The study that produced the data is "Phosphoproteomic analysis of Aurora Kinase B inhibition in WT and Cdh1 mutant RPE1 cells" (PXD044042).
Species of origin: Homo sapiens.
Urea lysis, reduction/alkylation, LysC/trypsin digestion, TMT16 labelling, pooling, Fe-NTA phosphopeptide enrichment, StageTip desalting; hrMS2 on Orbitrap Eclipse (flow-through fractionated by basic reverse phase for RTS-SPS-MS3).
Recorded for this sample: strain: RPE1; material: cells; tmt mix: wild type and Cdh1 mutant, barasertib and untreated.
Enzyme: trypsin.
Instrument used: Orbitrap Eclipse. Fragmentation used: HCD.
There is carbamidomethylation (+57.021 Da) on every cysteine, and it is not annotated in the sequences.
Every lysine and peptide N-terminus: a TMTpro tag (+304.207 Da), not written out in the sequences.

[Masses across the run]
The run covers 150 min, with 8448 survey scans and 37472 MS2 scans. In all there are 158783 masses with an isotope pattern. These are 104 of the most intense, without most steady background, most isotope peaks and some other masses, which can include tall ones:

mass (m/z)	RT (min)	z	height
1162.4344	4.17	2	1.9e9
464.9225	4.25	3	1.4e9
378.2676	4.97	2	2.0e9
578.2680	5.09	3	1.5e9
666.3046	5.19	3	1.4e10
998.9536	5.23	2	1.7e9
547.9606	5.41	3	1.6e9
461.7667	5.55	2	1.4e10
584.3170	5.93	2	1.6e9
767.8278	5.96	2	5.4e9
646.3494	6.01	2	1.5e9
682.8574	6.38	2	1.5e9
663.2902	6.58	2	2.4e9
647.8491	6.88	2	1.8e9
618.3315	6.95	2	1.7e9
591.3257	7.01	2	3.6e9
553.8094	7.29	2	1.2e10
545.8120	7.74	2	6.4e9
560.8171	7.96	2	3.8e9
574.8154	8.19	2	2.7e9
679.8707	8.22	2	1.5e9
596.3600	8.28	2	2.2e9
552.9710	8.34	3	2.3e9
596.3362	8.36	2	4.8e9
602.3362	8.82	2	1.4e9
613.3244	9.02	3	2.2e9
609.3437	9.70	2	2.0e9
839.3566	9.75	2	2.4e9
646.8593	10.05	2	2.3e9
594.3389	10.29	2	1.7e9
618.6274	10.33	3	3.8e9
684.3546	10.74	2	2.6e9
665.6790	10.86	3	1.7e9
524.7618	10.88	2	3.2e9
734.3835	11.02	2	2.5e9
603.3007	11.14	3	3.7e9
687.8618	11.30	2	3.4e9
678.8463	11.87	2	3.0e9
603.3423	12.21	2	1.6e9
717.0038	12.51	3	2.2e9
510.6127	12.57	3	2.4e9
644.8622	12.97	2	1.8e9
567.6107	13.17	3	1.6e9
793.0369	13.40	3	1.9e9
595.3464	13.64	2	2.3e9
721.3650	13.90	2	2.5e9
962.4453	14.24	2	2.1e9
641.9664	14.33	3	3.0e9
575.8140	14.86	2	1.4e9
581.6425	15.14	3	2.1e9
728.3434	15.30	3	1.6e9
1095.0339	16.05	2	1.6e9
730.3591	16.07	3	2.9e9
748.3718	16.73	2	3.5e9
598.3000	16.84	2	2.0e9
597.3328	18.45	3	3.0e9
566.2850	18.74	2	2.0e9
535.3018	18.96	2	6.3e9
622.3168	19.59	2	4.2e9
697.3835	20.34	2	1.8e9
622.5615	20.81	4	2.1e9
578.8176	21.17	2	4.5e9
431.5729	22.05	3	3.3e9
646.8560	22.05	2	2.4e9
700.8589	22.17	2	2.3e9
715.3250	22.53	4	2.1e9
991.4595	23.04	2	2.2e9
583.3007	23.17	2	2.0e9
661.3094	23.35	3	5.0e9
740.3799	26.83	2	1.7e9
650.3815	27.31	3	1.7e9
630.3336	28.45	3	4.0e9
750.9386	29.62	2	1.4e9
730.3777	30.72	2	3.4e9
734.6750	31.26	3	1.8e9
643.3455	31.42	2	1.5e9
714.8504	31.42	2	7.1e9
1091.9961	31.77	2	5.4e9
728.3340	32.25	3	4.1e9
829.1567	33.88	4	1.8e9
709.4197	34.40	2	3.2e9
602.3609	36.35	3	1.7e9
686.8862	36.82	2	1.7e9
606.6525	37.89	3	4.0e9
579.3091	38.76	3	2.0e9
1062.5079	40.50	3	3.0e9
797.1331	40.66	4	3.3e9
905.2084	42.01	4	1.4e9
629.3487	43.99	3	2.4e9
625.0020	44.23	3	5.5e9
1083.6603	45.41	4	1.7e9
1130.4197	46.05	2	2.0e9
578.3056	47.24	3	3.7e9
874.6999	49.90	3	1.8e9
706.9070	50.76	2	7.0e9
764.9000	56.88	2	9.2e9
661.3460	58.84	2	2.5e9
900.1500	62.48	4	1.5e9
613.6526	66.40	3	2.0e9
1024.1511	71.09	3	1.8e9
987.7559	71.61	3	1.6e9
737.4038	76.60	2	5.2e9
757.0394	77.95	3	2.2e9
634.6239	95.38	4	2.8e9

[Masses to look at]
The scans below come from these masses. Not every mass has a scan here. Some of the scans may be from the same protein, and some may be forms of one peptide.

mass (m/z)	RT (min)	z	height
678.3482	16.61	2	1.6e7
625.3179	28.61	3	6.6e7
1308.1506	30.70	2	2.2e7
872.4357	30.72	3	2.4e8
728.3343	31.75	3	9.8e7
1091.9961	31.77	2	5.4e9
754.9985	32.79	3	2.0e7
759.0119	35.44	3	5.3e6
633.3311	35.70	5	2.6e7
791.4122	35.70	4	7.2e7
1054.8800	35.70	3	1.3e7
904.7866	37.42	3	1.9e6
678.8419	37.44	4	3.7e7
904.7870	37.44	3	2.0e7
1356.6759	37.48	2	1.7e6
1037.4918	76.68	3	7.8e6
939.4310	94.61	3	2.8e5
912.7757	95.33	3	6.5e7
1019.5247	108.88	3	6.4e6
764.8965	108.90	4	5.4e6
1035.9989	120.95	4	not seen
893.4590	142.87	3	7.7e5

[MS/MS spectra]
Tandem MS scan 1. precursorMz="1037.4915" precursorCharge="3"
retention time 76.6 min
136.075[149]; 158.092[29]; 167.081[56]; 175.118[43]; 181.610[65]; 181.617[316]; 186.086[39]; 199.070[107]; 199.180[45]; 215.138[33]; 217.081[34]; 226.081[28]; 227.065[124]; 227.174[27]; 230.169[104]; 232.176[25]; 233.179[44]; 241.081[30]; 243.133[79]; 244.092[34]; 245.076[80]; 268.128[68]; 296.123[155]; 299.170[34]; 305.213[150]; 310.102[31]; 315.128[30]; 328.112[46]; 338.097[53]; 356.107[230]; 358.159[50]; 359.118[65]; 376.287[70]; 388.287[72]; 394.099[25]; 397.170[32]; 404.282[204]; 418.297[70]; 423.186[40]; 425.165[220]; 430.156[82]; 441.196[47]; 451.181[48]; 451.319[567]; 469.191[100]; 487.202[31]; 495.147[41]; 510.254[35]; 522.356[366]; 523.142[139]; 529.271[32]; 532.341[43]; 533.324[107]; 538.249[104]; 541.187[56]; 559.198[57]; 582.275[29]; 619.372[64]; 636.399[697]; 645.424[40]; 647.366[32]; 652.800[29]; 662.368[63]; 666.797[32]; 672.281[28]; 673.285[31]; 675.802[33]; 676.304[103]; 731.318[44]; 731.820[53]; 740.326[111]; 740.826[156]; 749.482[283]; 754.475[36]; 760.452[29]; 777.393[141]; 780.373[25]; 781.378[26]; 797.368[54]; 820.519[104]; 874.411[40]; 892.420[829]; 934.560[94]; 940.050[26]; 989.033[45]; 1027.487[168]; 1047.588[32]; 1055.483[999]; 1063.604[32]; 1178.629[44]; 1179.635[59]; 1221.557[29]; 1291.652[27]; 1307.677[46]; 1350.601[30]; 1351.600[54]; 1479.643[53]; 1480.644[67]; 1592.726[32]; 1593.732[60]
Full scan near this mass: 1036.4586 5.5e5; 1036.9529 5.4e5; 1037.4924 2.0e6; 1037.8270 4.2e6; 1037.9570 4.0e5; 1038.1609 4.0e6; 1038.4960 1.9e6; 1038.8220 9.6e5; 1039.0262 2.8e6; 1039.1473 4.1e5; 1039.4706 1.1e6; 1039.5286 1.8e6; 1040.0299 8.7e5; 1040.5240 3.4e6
Fragment annotation: y1 (451.32); y2 (522.36); y3 (636.40); y4 (749.48); y5 (820.52); y6 (934.56); y7 (1063.60); y8 (1178.63); y9 (1307.68); b1 (404.28); b2 (533.32); b3 (662.37); b4 (777.39); b5 (892.42); b6 (1055.48); y3-NH3 (619.37); b5-H2O (874.41); b8-H3PO4 (1221.56); b9-H3PO4 (1350.60); b10-H3PO4 (1479.64); b11-H3PO4 (1592.73); a1 (376.29); a6 (1027.49); int. NA-CO (158.09); int. NA (186.09); int. LL-CO (199.18); int. EL-CO (215.14); int. ED-CO (217.08); int. EN-H2O (226.08); int. ED-H2O (227.07); int. LL (227.17); int. EL (243.13); int. EN (244.09); int. ED (245.08); int. NAI (299.17); int. ENA (315.13); int. LED (358.16); int. DEN (359.12); int. PS(+79.97)E (394.10); int. DENA (430.16); int. LEDE (487.20); int. PS(+79.97)EE (523.14); imm Y (136.08); whole tag (305.21); y8 isotope (1179.64); b10-H3PO4 isotope (1480.64); b11-H3PO4 isotope (1593.73)
Putative IDs: {"VEEDDYPS(+79.97)EELLEDENAINAK": "99%"}
Source protein: Transport and Golgi organization protein 1 homolog (MIA3, Q5JRA6)

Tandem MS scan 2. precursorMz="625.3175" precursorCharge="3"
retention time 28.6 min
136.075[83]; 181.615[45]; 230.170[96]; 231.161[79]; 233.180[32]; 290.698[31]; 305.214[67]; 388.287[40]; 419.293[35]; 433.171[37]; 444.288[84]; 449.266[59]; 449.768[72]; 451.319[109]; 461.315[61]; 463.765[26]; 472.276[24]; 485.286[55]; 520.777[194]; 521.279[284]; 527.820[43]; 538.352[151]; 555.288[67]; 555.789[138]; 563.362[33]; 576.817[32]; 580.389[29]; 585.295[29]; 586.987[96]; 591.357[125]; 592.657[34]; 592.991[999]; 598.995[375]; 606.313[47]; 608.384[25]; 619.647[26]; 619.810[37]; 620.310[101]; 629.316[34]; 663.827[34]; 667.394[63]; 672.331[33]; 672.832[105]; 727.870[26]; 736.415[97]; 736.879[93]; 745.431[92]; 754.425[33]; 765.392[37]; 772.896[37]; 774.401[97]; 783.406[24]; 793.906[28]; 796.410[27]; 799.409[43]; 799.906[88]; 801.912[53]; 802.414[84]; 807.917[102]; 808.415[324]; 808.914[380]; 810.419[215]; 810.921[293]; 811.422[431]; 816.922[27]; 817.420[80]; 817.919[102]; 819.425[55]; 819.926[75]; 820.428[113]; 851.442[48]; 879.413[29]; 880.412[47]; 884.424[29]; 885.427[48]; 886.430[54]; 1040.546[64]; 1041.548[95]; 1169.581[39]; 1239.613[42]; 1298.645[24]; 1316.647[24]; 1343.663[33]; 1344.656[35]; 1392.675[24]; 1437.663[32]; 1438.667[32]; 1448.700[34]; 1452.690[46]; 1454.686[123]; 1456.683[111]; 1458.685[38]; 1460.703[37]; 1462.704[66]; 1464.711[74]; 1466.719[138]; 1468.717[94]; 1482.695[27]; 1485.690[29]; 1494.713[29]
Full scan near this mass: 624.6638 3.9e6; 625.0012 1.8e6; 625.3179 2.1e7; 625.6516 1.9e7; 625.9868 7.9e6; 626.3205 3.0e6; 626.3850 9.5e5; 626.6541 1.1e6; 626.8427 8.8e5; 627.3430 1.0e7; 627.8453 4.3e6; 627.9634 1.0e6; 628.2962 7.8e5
Fragment annotation: y1 (451.32); y2 (538.35); y3 (667.39); b1 (461.32); b1++ (231.16); b2 (608.38); b6 (1040.55); b6++ (520.78); y4-H3PO4 (736.42); y5-H3PO4 (851.44); b2-NH3 (591.36); b4-NH3 (745.43); b7-H3PO4++ (555.29); b8-H3PO4++ (619.81); a2 (580.39); prec-H3PO4+++ (592.66); imm Y (136.08); whole tag (305.21)
Putative IDs: {"RFPGYDS(+79.97)ESK": "99%"}
Source protein: Large ribosomal subunit protein uL18 (RPL5, P46777)

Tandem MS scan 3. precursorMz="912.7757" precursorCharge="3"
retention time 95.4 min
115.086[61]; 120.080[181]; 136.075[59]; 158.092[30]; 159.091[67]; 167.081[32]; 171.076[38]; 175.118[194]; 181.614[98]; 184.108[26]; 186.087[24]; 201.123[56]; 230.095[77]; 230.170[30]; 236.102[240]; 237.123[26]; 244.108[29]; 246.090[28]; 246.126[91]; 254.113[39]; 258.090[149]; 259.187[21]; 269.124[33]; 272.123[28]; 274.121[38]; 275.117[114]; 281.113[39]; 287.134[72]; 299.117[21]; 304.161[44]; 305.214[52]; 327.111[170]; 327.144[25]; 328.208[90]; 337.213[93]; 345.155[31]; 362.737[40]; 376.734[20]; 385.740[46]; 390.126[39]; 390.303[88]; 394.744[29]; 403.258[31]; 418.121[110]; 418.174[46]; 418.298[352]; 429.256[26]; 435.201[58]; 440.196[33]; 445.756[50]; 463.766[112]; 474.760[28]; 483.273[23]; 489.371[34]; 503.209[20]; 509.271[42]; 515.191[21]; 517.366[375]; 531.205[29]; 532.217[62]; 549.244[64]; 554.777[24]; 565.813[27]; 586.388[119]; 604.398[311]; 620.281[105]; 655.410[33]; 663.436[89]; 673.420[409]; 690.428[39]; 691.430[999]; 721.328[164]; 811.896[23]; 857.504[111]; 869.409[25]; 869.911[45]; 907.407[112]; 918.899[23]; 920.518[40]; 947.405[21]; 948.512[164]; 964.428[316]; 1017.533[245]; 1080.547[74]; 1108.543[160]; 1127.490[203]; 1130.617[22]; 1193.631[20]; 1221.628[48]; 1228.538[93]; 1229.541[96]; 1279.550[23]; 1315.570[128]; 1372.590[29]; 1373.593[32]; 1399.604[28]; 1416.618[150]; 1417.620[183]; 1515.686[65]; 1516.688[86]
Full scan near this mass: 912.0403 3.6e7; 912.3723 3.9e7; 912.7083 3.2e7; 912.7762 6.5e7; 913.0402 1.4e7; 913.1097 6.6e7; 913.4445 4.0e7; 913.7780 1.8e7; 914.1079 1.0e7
Fragment annotation: y1 (175.12); y2 (304.16); y3 (435.20); y4 (549.24); y5 (620.28); y6 (721.33); y7 (907.41); y8 (964.43); y9 (1127.49); y10 (1228.54); y11 (1315.57); y12 (1416.62); y13 (1515.69); b1 (418.30); b2 (517.37); b3 (604.40); b4 (691.43); b6 (948.51); b7 (1108.54); b8 (1221.63); y1-NH3 (158.09); y2-NH3 (287.13); y3-NH3 (418.17); y4-NH3 (532.22); y8-NH3 (947.41); y12-NH3 (1399.60); b3-H2O (586.39); b4-H2O (673.42); a1 (390.30); a2 (489.37); a4 (663.44); a6 (920.52); a7 (1080.55); a8 (1193.63); int. AN (186.09); int. VT (201.12); int. PC-CO (230.10); int. GW (244.11); int. NM (246.09); int. CI-CO (246.13); int. SSP-H2O (254.11); int. PC (258.09); int. SSP (272.12); int. CI (274.12); int. GWT-H2O (327.14); int. GWT (345.16); int. PCC (418.12); int. PCCI (531.21); imm Y (136.08); imm W (159.09); whole tag (305.21); y10 isotope (1229.54); y12 isotope (1417.62); y13 isotope (1516.69)
Putative IDs: {"LVSSPCCIVTSTYGWTANMER": "99%"}
Source protein: Heat shock protein HSP 90-beta (HSP90AB1, P08238)

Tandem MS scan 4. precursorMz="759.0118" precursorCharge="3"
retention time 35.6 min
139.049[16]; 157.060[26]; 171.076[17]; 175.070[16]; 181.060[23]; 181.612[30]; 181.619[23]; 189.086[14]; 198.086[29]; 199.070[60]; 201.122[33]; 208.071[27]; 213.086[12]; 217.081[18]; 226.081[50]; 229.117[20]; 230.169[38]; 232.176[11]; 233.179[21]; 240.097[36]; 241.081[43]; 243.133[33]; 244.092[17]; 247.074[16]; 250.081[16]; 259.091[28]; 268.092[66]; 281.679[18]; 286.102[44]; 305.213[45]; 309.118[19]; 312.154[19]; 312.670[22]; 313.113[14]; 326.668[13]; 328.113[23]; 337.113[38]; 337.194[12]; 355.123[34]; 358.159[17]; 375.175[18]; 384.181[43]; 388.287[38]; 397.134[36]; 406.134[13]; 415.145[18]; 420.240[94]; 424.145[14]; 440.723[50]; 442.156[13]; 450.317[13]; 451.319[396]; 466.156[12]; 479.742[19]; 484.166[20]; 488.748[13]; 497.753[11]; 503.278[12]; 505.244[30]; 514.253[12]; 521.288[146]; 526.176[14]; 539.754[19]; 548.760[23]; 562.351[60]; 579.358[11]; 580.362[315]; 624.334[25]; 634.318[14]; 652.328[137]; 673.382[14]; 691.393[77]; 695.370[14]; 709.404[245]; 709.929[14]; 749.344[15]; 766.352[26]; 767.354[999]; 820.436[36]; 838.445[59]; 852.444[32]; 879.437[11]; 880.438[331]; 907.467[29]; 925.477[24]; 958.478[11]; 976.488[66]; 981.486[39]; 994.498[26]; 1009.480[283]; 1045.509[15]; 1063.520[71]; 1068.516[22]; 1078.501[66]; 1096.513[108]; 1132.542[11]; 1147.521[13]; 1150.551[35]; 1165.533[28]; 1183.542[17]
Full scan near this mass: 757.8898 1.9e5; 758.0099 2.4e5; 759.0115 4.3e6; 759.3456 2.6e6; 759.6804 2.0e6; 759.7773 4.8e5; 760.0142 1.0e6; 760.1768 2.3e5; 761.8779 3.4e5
Fragment annotation: y1 (451.32); y2 (580.36); y3 (709.40); y4 (838.45); y5 (925.48); b1 (420.24); b2 (521.29); b3 (652.33); b4 (767.35); b5 (880.44); b6 (1009.48); b7 (1096.51); b8 (1183.54); y2-H2O (562.35); y2-H2O++ (281.68); y3-H2O (691.39); y4-H2O (820.44); y5-H2O (907.47); y6-H3PO4 (994.50); y6-H3PO4++ (497.75); b2-H2O (503.28); b3-H2O (634.32); b4-H2O (749.34); b7-H2O (1078.50); b8-H2O (1165.53); a3 (624.33); a5 (852.44); a6 (981.49); a7 (1068.52); int. SS-H2O (157.06); int. SS (175.07); int. ES-CO (189.09); int. ES-H2O (199.07); int. DL-CO (201.12); int. ES (217.08); int. DL (229.12); int. EE-H2O (241.08); int. LE (243.13); int. MD (247.07); int. EE (259.09); int. DLE (358.16); whole tag (305.21)
Putative IDs: {"DTMDLESSS(+79.97)SEEEK": "70%", "DTMDLESSSS(+79.97)EEEK": "25%"}
Too few site-determining ions to place the modification firmly.
Source protein: Transport and Golgi organization protein 1 homolog (MIA3, Q5JRA6)

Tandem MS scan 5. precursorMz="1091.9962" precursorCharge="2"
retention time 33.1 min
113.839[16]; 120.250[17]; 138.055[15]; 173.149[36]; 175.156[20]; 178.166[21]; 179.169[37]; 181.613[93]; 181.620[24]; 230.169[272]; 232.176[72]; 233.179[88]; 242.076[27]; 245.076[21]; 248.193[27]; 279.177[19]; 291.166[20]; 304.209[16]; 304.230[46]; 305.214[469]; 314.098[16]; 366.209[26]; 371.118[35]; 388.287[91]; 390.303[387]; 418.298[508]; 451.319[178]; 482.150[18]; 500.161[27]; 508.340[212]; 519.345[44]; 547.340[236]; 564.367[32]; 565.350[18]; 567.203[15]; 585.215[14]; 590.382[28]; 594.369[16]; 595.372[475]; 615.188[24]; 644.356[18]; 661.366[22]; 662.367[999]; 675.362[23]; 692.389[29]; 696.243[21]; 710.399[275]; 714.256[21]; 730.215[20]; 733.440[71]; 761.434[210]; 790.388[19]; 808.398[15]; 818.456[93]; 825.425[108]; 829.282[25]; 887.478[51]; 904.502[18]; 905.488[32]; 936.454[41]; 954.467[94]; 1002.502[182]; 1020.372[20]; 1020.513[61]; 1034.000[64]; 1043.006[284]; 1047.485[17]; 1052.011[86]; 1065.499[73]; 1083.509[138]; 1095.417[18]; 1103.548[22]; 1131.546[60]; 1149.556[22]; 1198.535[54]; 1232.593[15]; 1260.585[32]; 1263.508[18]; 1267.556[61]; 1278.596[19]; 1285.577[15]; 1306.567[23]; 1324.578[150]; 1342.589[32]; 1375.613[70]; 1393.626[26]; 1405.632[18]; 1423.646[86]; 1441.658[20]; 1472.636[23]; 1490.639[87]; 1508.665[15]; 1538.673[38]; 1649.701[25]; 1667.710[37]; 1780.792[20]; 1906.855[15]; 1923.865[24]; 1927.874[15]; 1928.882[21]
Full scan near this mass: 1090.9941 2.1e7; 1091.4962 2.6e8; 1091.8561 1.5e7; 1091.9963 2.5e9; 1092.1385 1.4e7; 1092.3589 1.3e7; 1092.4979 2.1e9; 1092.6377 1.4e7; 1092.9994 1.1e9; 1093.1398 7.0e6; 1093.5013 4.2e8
Fragment annotation: y1 (451.32); y2 (508.34); y3 (595.37); y4 (710.40); y5 (825.43); y6 (954.47); y7 (1083.51); y8 (1198.54); b1 (418.30); b2 (547.34); b3 (662.37); b4 (761.43); b5 (818.46); y4-H2O (692.39); y5-NH3 (808.40); y6-H2O (936.45); y7-H2O (1065.50); y9-H3PO4 (1267.56); y10-H3PO4 (1324.58); y11-H3PO4 (1423.65); y12-H3PO4 (1538.67); y13-H3PO4 (1667.71); b3-H2O (644.36); b6-H3PO4 (887.48); b7-H3PO4 (1002.50); b8-H3PO4 (1131.55); b9-H3PO4 (1260.59); b10-H3PO4 (1375.61); b11-H3PO4 (1490.64); a1 (390.30); a2 (519.35); a4 (733.44); prec-H3PO4++ (1043.01); int. ED (245.08); whole tag (305.21)
Putative IDs: {"IEDVGS(+79.97)DEEDDSGK": "99%"}
Source protein: Heat shock protein HSP 90-beta (HSP90AB1, P08238) (or a close relative)

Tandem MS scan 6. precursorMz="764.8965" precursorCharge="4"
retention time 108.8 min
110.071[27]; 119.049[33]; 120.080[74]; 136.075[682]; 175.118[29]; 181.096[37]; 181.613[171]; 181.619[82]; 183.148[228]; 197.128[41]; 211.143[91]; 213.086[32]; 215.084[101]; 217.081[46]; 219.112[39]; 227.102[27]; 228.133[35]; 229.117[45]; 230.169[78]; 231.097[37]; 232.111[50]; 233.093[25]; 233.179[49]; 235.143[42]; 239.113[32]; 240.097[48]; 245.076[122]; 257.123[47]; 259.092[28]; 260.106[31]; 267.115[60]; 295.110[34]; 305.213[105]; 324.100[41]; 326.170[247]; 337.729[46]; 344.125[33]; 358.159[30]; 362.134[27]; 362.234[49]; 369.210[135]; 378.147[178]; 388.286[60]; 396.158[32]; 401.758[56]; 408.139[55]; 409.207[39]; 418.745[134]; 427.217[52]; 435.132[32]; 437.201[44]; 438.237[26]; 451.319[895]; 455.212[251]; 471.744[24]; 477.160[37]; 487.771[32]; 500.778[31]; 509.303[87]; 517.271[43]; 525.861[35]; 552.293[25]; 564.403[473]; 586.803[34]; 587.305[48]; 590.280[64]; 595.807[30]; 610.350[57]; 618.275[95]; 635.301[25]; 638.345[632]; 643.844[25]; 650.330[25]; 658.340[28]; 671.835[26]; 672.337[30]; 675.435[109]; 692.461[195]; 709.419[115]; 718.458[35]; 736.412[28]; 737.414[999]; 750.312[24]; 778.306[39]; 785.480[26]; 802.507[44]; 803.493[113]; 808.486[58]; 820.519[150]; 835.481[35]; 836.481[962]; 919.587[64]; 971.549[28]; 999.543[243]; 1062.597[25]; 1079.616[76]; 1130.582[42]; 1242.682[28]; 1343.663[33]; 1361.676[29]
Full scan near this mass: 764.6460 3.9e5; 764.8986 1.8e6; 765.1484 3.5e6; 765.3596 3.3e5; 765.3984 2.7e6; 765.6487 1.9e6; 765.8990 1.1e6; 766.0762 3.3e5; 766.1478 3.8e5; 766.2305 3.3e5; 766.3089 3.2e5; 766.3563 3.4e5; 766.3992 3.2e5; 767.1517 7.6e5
Fragment annotation: y1 (451.32); y2 (564.40); y3 (692.46); y4 (820.52); y5 (919.59); y6 (1079.62); y7 (1242.68); b1 (362.23); b2 (509.30); b3 (638.35); b4 (737.41); b5 (836.48); b6 (999.54); b7 (1130.58); y3-NH3 (675.44); y4-H2O (802.51); y4-NH3 (803.49); y6-NH3 (1062.60); a3 (610.35); a4 (709.42); a5 (808.49); a6 (971.55); int. PI-CO (183.15); int. PI (211.14); int. TE-H2O (213.09); int. MT-H2O (215.08); int. DE-CO (217.08); int. EP (227.10); int. VQ (228.13); int. EV (229.12); int. TE (231.10); int. CV-CO (232.11); int. MT (233.09); int. DE (245.08); int. QQ (257.12); int. CV (260.11); int. YM-CO (267.12); int. YM (295.11); int. YC (324.10); int. PID (326.17); int. MTE-H2O (344.13); int. IDE (358.16); int. MTE (362.13); int. YMT-H2O (378.15); int. YMT (396.16); int. DEY (408.14); int. EPID (455.21); int. PIDEY (618.28); int. PIDEYC (778.31); imm F (120.08); imm Y (136.08); whole tag (305.21)
Putative IDs: {"GFEVVYMTEPIDEYCVQQLK": "99%"}
Source protein: Heat shock protein HSP 90-beta (HSP90AB1, P08238) (or a close relative)

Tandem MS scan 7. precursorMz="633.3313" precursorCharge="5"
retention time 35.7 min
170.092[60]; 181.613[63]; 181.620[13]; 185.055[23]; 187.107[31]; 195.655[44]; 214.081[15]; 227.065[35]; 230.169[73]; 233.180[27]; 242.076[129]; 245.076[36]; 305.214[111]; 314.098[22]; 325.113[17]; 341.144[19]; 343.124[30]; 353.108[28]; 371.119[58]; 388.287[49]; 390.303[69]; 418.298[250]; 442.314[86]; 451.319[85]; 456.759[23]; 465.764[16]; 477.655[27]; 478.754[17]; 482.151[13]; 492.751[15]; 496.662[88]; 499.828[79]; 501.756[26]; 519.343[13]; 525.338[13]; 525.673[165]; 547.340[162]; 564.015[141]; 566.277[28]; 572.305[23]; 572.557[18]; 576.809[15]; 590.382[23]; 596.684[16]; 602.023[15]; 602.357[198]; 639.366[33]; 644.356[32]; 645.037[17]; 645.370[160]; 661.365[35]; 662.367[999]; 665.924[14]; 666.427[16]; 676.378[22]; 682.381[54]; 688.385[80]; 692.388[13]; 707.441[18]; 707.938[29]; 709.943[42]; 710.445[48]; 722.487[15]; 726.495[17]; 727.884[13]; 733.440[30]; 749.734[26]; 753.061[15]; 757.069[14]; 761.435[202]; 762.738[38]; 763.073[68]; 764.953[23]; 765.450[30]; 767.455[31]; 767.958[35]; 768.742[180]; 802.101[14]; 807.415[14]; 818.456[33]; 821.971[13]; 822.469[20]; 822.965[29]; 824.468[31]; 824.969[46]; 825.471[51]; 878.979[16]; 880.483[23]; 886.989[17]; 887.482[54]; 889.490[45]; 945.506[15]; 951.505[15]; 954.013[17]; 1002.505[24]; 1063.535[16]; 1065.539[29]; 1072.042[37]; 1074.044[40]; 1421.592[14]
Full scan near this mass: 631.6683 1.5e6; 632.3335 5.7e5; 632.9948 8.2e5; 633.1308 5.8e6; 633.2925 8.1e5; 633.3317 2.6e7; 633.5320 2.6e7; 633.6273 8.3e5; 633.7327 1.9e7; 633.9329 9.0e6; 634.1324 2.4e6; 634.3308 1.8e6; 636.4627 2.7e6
Relative to scan 5, the neutral mass is about 979.64 Da heavier. Shared peaks include scan 5's b1, b2, b3, b4, b5 and y1.
Fragment annotation: y1 (451.32); y2++ (442.31); y3++ (499.83); y4+++ (477.66); y5+++ (496.66); y6+++ (525.67); y7+++ (564.02); y8+++ (602.36); y9+++ (645.37); y10+++ (688.39); b1 (418.30); b2 (547.34); b3 (662.37); b4 (761.44); b5 (818.46); b3-H2O (644.36); b6-H3PO4 (887.48); b7-H3PO4 (1002.51); a1 (390.30); a2 (519.34); a4 (733.44); int. ED-H2O (227.07); int. ED (245.08); int. DSGK (692.39); whole tag (305.21)
Putative IDs: {"IEDVGS(+79.97)DEEDDSGKDKK": "98%"}
Source protein: Heat shock protein HSP 90-beta (HSP90AB1, P08238) (or a close relative)

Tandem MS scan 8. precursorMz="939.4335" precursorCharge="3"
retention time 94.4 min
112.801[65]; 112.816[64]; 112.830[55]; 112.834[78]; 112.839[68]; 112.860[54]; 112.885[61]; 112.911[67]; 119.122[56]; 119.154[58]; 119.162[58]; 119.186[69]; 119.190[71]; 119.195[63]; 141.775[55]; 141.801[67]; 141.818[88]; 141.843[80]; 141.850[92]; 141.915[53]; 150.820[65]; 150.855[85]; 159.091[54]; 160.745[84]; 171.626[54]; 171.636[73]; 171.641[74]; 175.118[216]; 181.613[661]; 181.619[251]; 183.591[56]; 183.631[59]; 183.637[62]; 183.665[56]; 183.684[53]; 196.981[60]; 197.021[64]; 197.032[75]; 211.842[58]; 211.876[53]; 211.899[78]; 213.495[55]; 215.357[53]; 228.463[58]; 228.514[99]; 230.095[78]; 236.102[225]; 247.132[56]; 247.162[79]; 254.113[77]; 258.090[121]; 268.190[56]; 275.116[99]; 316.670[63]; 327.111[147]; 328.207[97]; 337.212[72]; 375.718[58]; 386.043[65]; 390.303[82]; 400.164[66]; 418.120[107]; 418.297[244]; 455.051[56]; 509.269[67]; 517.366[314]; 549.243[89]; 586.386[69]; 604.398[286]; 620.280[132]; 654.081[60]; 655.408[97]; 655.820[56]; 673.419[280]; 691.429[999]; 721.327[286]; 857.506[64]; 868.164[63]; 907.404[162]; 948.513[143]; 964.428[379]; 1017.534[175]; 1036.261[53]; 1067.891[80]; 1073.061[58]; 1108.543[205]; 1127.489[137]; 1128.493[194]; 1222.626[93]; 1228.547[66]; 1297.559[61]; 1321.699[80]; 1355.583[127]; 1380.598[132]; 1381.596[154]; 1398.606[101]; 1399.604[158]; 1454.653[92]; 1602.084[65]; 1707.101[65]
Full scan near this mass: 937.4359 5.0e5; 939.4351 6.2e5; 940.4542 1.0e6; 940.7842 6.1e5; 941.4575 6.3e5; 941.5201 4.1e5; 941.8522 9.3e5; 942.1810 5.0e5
Compared with scan 3, this peptide measures about 79.97 Da heavier. Shared peaks include that scan's y1, y4, y5, y6, y7, y8, y9 and y10.
Fragment annotation: y1 (175.12); y4 (549.24); y5 (620.28); y6 (721.33); y7 (907.40); y8 (964.43); y9 (1127.49); y10 (1228.55); b1 (418.30); b2 (517.37); b3 (604.40); b4 (691.43); b6 (948.51); b7 (1108.54); y11-H3PO4 (1297.56); y12-H3PO4 (1398.61); b3-H2O (586.39); b4-H2O (673.42); a1 (390.30); int. PCC (418.12); imm W (159.09); y12-H3PO4 isotope (1399.60)
Putative IDs: {"LVSSPCCIVTS(+79.97)TYGWTANMER": "75%", "LVSSPCCIVT(+79.97)STYGWTANMER": "15%", "LVSSPCCIVTST(+79.97)YGWTANMER": "5%"}
Too few site-determining ions to place the modification firmly.
Source protein: Heat shock protein HSP 90-beta (HSP90AB1, P08238)

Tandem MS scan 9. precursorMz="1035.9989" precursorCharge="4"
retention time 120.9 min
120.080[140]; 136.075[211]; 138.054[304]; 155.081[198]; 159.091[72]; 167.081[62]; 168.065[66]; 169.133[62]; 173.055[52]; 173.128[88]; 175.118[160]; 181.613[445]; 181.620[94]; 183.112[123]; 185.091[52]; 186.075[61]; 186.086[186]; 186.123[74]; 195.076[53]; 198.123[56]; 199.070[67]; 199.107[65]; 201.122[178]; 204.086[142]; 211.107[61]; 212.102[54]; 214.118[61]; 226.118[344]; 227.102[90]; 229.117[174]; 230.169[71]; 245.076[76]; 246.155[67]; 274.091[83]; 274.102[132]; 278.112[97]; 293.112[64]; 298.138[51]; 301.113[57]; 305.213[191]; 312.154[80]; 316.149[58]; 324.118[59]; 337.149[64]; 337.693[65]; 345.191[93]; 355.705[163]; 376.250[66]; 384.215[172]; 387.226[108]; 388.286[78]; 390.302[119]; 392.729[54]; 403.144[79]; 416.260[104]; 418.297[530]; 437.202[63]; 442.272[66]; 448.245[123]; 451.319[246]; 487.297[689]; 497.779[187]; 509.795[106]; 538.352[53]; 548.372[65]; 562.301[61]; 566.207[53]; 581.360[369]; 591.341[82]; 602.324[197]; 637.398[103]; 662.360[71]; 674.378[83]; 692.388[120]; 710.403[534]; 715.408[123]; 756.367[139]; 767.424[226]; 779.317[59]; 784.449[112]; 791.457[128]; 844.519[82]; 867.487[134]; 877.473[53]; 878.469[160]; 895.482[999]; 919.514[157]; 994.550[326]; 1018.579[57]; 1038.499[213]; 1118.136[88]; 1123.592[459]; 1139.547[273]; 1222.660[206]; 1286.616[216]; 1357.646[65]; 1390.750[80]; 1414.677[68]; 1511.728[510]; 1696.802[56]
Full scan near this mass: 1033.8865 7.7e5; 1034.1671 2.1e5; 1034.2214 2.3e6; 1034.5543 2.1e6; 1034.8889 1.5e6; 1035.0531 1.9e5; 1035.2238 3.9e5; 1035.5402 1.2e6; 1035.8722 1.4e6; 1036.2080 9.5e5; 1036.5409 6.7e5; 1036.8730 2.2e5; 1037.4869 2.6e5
Fragment annotation: y1 (175.12); y2 (246.16); y4 (416.26); y5 (487.30); y6 (602.32); y7 (715.41); y8 (878.47); y9 (1038.50); y10 (1139.55); y11 (1286.62); y12 (1357.65); y13 (1414.68); y14 (1511.73); y14++ (756.37); y16 (1696.80); b1 (418.30); b2 (581.36); b3 (710.40); b4 (767.42); b5 (895.48); b6 (994.55); b7 (1123.59); b8 (1222.66); b3-H2O (692.39); b5-H2O (877.47); a1 (390.30); a5 (867.49); int. PG (155.08); int. GD (173.06); int. VT-CO (173.13); int. VT-H2O (183.11); int. GQ (186.09); int. NV-CO (186.12); int. QP-CO (198.12); int. VT (201.12); int. VE-H2O (211.11); int. NV (214.12); int. QP (226.12); int. VE (229.12); int. DE (245.08); int. TGD (274.10); int. YN (278.11); int. YE (293.11); int. VES-H2O (298.14); int. DGQ (301.11); int. VES (316.15); int. TGDE (403.14); imm F (120.08); imm Y (136.08); whole tag (305.21)
Putative IDs: {"IYEGQVEVTGDEYNVESIDGQPGAFTCYLDAGLAR": "99%"}
Source protein: Large ribosomal subunit protein uL18 (RPL5, P46777)

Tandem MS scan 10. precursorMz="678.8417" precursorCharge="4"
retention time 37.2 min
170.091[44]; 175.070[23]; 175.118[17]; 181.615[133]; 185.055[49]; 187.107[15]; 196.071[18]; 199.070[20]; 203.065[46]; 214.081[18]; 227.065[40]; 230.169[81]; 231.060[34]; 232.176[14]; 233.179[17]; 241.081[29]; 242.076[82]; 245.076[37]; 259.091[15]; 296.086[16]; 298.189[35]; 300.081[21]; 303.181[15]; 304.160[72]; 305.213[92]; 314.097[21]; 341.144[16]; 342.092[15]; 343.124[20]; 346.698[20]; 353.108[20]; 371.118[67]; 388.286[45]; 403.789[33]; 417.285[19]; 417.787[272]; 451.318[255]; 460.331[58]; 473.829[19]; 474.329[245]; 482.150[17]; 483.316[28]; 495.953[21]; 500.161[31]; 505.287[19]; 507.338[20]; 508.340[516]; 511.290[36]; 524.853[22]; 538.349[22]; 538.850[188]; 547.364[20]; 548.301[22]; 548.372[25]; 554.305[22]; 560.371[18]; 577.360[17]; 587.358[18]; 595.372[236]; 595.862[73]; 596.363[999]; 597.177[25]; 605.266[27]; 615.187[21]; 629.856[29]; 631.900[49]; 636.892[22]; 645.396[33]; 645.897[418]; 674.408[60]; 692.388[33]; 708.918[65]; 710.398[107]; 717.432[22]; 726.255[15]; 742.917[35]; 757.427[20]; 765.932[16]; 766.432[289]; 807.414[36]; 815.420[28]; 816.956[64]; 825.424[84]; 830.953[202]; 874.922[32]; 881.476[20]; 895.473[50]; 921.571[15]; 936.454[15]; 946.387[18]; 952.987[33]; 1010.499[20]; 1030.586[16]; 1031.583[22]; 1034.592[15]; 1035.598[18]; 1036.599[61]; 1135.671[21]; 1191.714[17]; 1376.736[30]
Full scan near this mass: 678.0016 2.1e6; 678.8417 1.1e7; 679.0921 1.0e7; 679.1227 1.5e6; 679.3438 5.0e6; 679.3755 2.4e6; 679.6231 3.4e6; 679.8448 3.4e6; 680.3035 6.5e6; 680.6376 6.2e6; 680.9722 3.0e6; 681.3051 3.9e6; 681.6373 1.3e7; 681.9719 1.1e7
Relative to scan 5, this peptide measures about 529.36 Da heavier. Shared peaks include scan 5's y1, y2, y3, y4 and y5. Shifted by that mass: scan 5's b3 to 1191.71 (b5 here).
Fragment annotation: y1 (451.32); y2 (508.34); y3 (595.37); y3++ (298.19); y4 (710.40); y5 (825.42); b2++ (417.79); b3++ (474.33); b4++ (538.85); b5 (1191.71); b5++ (596.36); b6++ (645.90); b7++ (674.41); b9++ (815.42); y3-H2O (577.36); y4-H2O (692.39); y4-H2O++ (346.70); y5-H2O (807.41); y6-H2O (936.45); b5-H2O++ (587.36); b6-H2O++ (636.89); b8-H3PO4++ (708.92); b9-H3PO4++ (766.43); b10-H3PO4++ (830.95); b11-H3PO4++ (895.47); b12-H3PO4++ (952.99); b13-H3PO4++ (1010.50); int. DS-CO (175.07); int. DS-H2O (185.06); int. DS (203.07); int. ED-H2O (227.07); int. DD (231.06); int. EE-H2O (241.08); int. ED (245.08); int. EE (259.09); whole tag (305.21)
Putative IDs: {"PKIEDVGS(+79.97)DEEDDSGK": "99%"}
Source protein: Heat shock protein HSP 90-beta (HSP90AB1, P08238) (or a close relative)

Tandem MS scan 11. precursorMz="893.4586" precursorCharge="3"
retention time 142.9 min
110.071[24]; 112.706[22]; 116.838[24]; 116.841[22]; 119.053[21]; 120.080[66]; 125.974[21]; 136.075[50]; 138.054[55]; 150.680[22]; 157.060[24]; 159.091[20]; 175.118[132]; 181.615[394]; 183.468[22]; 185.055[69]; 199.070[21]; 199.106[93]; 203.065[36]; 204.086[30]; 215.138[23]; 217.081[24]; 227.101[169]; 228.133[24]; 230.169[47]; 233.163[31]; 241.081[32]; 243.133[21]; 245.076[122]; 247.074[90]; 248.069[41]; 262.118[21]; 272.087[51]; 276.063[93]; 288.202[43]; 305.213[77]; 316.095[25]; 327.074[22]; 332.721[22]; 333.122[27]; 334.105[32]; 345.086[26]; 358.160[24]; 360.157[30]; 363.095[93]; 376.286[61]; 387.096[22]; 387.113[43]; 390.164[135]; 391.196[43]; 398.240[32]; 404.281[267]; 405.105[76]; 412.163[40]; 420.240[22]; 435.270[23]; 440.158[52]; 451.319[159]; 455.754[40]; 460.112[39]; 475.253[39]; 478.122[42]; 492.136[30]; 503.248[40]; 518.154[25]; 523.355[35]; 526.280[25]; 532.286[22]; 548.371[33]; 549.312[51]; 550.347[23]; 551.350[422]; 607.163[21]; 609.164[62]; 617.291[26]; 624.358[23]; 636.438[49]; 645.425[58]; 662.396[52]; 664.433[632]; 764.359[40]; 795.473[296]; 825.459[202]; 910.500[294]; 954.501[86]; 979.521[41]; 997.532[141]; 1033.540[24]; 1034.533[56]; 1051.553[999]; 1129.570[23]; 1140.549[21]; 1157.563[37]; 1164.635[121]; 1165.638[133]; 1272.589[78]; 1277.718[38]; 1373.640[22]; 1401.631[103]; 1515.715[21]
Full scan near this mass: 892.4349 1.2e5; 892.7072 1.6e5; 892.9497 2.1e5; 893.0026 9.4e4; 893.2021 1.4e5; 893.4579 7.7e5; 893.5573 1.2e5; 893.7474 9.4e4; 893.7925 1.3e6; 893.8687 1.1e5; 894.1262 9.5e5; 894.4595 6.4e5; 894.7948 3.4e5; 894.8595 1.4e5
Fragment annotation: y1 (175.12); y2 (288.20); y3 (435.27); y4 (549.31); y5 (662.40); y6 (825.46); y7 (954.50); y8 (1051.55); y8++ (526.28); y9 (1164.64); y10 (1277.72); b1 (404.28); b2 (551.35); b3 (664.43); b4 (795.47); b5 (910.50); b6 (997.53); b7 (1157.56); b8 (1272.59); b9 (1401.63); y4-NH3 (532.29); y8-H2O (1033.54); y8-NH3 (1034.53); b6-H2O (979.52); a1 (376.29); a2 (523.36); a3 (636.44); a7 (1129.57); a9 (1373.64); int. DS-H2O (185.06); int. PE-CO (199.11); int. DS (203.07); int. EL-CO (215.14); int. DE-CO (217.08); int. PE (227.10); int. LN (228.13); int. EL (243.13); int. DE (245.08); int. MD (247.07); int. SC (248.07); int. NF (262.12); int. CD (276.06); int. MDS-H2O (316.10); int. MDS (334.11); int. DSC-H2O (345.09); int. DEL (358.16); int. IMD (360.16); int. DSC (363.10); int. CDE-H2O (387.10); int. PEY (390.16); int. YLN (391.20); int. CDE (405.11); int. DSCD (478.12); int. SCDE (492.14); int. IPEY (503.25); int. PEYLN (617.29); int. PEYLNF (764.36); imm F (120.08); imm Y (136.08); whole tag (305.21); y9 isotope (1165.64)
Putative IDs: {"VFIMDSCDELIPEYLNFIR": "99%"}
Source protein: Heat shock protein HSP 90-beta (HSP90AB1, P08238)

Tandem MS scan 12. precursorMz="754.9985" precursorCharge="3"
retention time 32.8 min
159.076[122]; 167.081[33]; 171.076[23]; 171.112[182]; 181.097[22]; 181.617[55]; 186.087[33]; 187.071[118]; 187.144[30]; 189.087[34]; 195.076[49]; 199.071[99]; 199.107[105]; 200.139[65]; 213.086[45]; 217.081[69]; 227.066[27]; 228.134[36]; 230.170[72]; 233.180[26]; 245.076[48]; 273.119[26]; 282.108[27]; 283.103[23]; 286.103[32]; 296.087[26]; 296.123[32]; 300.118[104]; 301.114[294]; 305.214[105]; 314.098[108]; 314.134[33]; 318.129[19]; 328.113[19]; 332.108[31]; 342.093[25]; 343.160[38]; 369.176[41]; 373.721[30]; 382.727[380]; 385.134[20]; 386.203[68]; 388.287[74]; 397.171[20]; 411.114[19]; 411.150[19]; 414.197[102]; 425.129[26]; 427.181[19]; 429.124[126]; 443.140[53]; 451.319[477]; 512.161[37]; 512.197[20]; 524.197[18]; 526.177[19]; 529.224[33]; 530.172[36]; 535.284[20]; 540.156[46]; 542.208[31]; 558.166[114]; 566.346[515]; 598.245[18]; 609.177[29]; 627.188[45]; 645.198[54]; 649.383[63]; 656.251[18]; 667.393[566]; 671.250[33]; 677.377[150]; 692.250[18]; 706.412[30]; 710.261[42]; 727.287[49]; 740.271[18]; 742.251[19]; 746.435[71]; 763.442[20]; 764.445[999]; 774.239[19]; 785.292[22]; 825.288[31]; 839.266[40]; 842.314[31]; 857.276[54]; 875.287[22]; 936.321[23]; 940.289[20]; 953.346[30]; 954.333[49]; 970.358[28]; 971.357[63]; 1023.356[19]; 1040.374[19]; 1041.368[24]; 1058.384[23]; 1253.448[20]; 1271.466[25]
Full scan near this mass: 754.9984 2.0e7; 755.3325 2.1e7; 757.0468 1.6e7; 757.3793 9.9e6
Fragment annotation: nothing assigned
Putative IDs: no peptide assigned

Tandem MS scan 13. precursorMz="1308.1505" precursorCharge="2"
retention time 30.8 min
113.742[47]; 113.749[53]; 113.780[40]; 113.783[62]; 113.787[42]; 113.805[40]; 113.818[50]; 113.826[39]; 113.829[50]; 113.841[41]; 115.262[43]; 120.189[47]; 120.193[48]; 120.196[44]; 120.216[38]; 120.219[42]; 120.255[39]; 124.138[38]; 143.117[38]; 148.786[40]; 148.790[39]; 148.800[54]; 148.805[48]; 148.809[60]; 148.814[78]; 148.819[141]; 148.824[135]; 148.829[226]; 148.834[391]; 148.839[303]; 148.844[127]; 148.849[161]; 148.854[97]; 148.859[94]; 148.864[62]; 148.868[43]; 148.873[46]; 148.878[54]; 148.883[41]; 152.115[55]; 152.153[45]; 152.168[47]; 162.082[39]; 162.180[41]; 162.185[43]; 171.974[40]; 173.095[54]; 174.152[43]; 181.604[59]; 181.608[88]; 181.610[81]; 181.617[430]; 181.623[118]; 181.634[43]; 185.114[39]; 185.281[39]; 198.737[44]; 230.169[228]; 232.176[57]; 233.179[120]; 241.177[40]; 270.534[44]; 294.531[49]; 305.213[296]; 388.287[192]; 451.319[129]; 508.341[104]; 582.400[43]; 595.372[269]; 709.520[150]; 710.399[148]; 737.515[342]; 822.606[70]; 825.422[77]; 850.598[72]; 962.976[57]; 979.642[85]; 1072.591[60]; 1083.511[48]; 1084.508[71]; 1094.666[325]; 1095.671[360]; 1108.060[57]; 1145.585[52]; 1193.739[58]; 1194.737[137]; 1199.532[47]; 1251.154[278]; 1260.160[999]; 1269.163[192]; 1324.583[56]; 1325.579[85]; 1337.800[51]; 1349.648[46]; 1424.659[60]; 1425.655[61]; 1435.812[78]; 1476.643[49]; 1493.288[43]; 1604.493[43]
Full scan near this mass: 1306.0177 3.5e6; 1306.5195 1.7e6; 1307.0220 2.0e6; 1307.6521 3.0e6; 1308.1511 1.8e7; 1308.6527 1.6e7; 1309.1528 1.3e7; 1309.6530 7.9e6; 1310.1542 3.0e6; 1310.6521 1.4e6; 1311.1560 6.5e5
Against scan 10, the neutral mass is about 97.05 Da lighter. Recurring here: scan 10's y1, y2, y3, y4 and y5. Moved by the same mass: scan 10's b5 to 1094.67 (b4 here).
Fragment annotation: y1 (451.32); y2 (508.34); y3 (595.37); y4 (710.40); y5 (825.42); y7 (1083.51); b1 (737.52); b2 (850.60); b3 (979.64); b4 (1094.67); b5 (1193.74); y10-H3PO4 (1324.58); a1 (709.52); a2 (822.61); whole tag (305.21); b4 isotope (1095.67); y10-H3PO4 isotope (1325.58)
Putative IDs: {"KIEDVGS(+79.97)DEEDDSGK": "99%"}
Source protein: Heat shock protein HSP 90-beta (HSP90AB1, P08238) (or a close relative)

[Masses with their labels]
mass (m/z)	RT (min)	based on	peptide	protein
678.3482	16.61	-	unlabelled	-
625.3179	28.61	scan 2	RFPGYDS(+79.97)ESK	RPL5
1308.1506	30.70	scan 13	KIEDVGS(+79.97)DEEDDSGK	HSP90AB1 (or a close relative)
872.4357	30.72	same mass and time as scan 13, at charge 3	KIEDVGS(+79.97)DEEDDSGK	HSP90AB1 (or a close relative)
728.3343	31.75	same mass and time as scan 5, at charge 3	IEDVGS(+79.97)DEEDDSGK	HSP90AB1 (or a close relative)
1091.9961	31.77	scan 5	IEDVGS(+79.97)DEEDDSGK	HSP90AB1 (or a close relative)
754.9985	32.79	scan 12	unlabelled	-
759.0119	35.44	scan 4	DTMDLESSS(+79.97)SEEEK (site uncertain)	MIA3
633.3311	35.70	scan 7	IEDVGS(+79.97)DEEDDSGKDKK	HSP90AB1 (or a close relative)
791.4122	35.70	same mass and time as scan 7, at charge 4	IEDVGS(+79.97)DEEDDSGKDKK	HSP90AB1 (or a close relative)
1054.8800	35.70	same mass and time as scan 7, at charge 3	IEDVGS(+79.97)DEEDDSGKDKK	HSP90AB1 (or a close relative)
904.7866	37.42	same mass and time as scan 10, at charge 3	PKIEDVGS(+79.97)DEEDDSGK	HSP90AB1 (or a close relative)
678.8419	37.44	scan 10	PKIEDVGS(+79.97)DEEDDSGK	HSP90AB1 (or a close relative)
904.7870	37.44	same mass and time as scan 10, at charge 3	PKIEDVGS(+79.97)DEEDDSGK	HSP90AB1 (or a close relative)
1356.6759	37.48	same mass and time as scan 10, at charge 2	PKIEDVGS(+79.97)DEEDDSGK	HSP90AB1 (or a close relative)
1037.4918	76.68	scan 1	VEEDDYPS(+79.97)EELLEDENAINAK	MIA3
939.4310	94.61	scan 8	LVSSPCCIVTS(+79.97)TYGWTANMER (site uncertain)	HSP90AB1
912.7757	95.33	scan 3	LVSSPCCIVTSTYGWTANMER	HSP90AB1
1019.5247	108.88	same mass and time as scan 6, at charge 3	GFEVVYMTEPIDEYCVQQLK	HSP90AB1 (or a close relative)
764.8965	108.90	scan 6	GFEVVYMTEPIDEYCVQQLK	HSP90AB1 (or a close relative)
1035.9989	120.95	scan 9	IYEGQVEVTGDEYNVESIDGQPGAFTCYLDAGLAR	RPL5
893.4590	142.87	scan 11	VFIMDSCDELIPEYLNFIR	HSP90AB1

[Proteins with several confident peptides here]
- Scans 1 and 4: 2 peptides of Transport and Golgi organization protein 1 homolog (MIA3, Q5JRA6). These scans cover residues 399-412 and 720-740 of its 1907 residues.
- Scans 2 and 9: 2 peptides of Large ribosomal subunit protein uL18 (RPL5, P46777). These scans cover residues 118-152 and 179-188 of its 297 residues.
- Scans 3, 5, 6, 7, 8, 10, 11 and 13: 7 peptides of Heat shock protein HSP 90-beta (HSP90AB1, P08238). These scans cover residues 248-266, 360-378, 507-526 and 584-604 of its 724 residues. 5 of the peptides could also come from a close relative.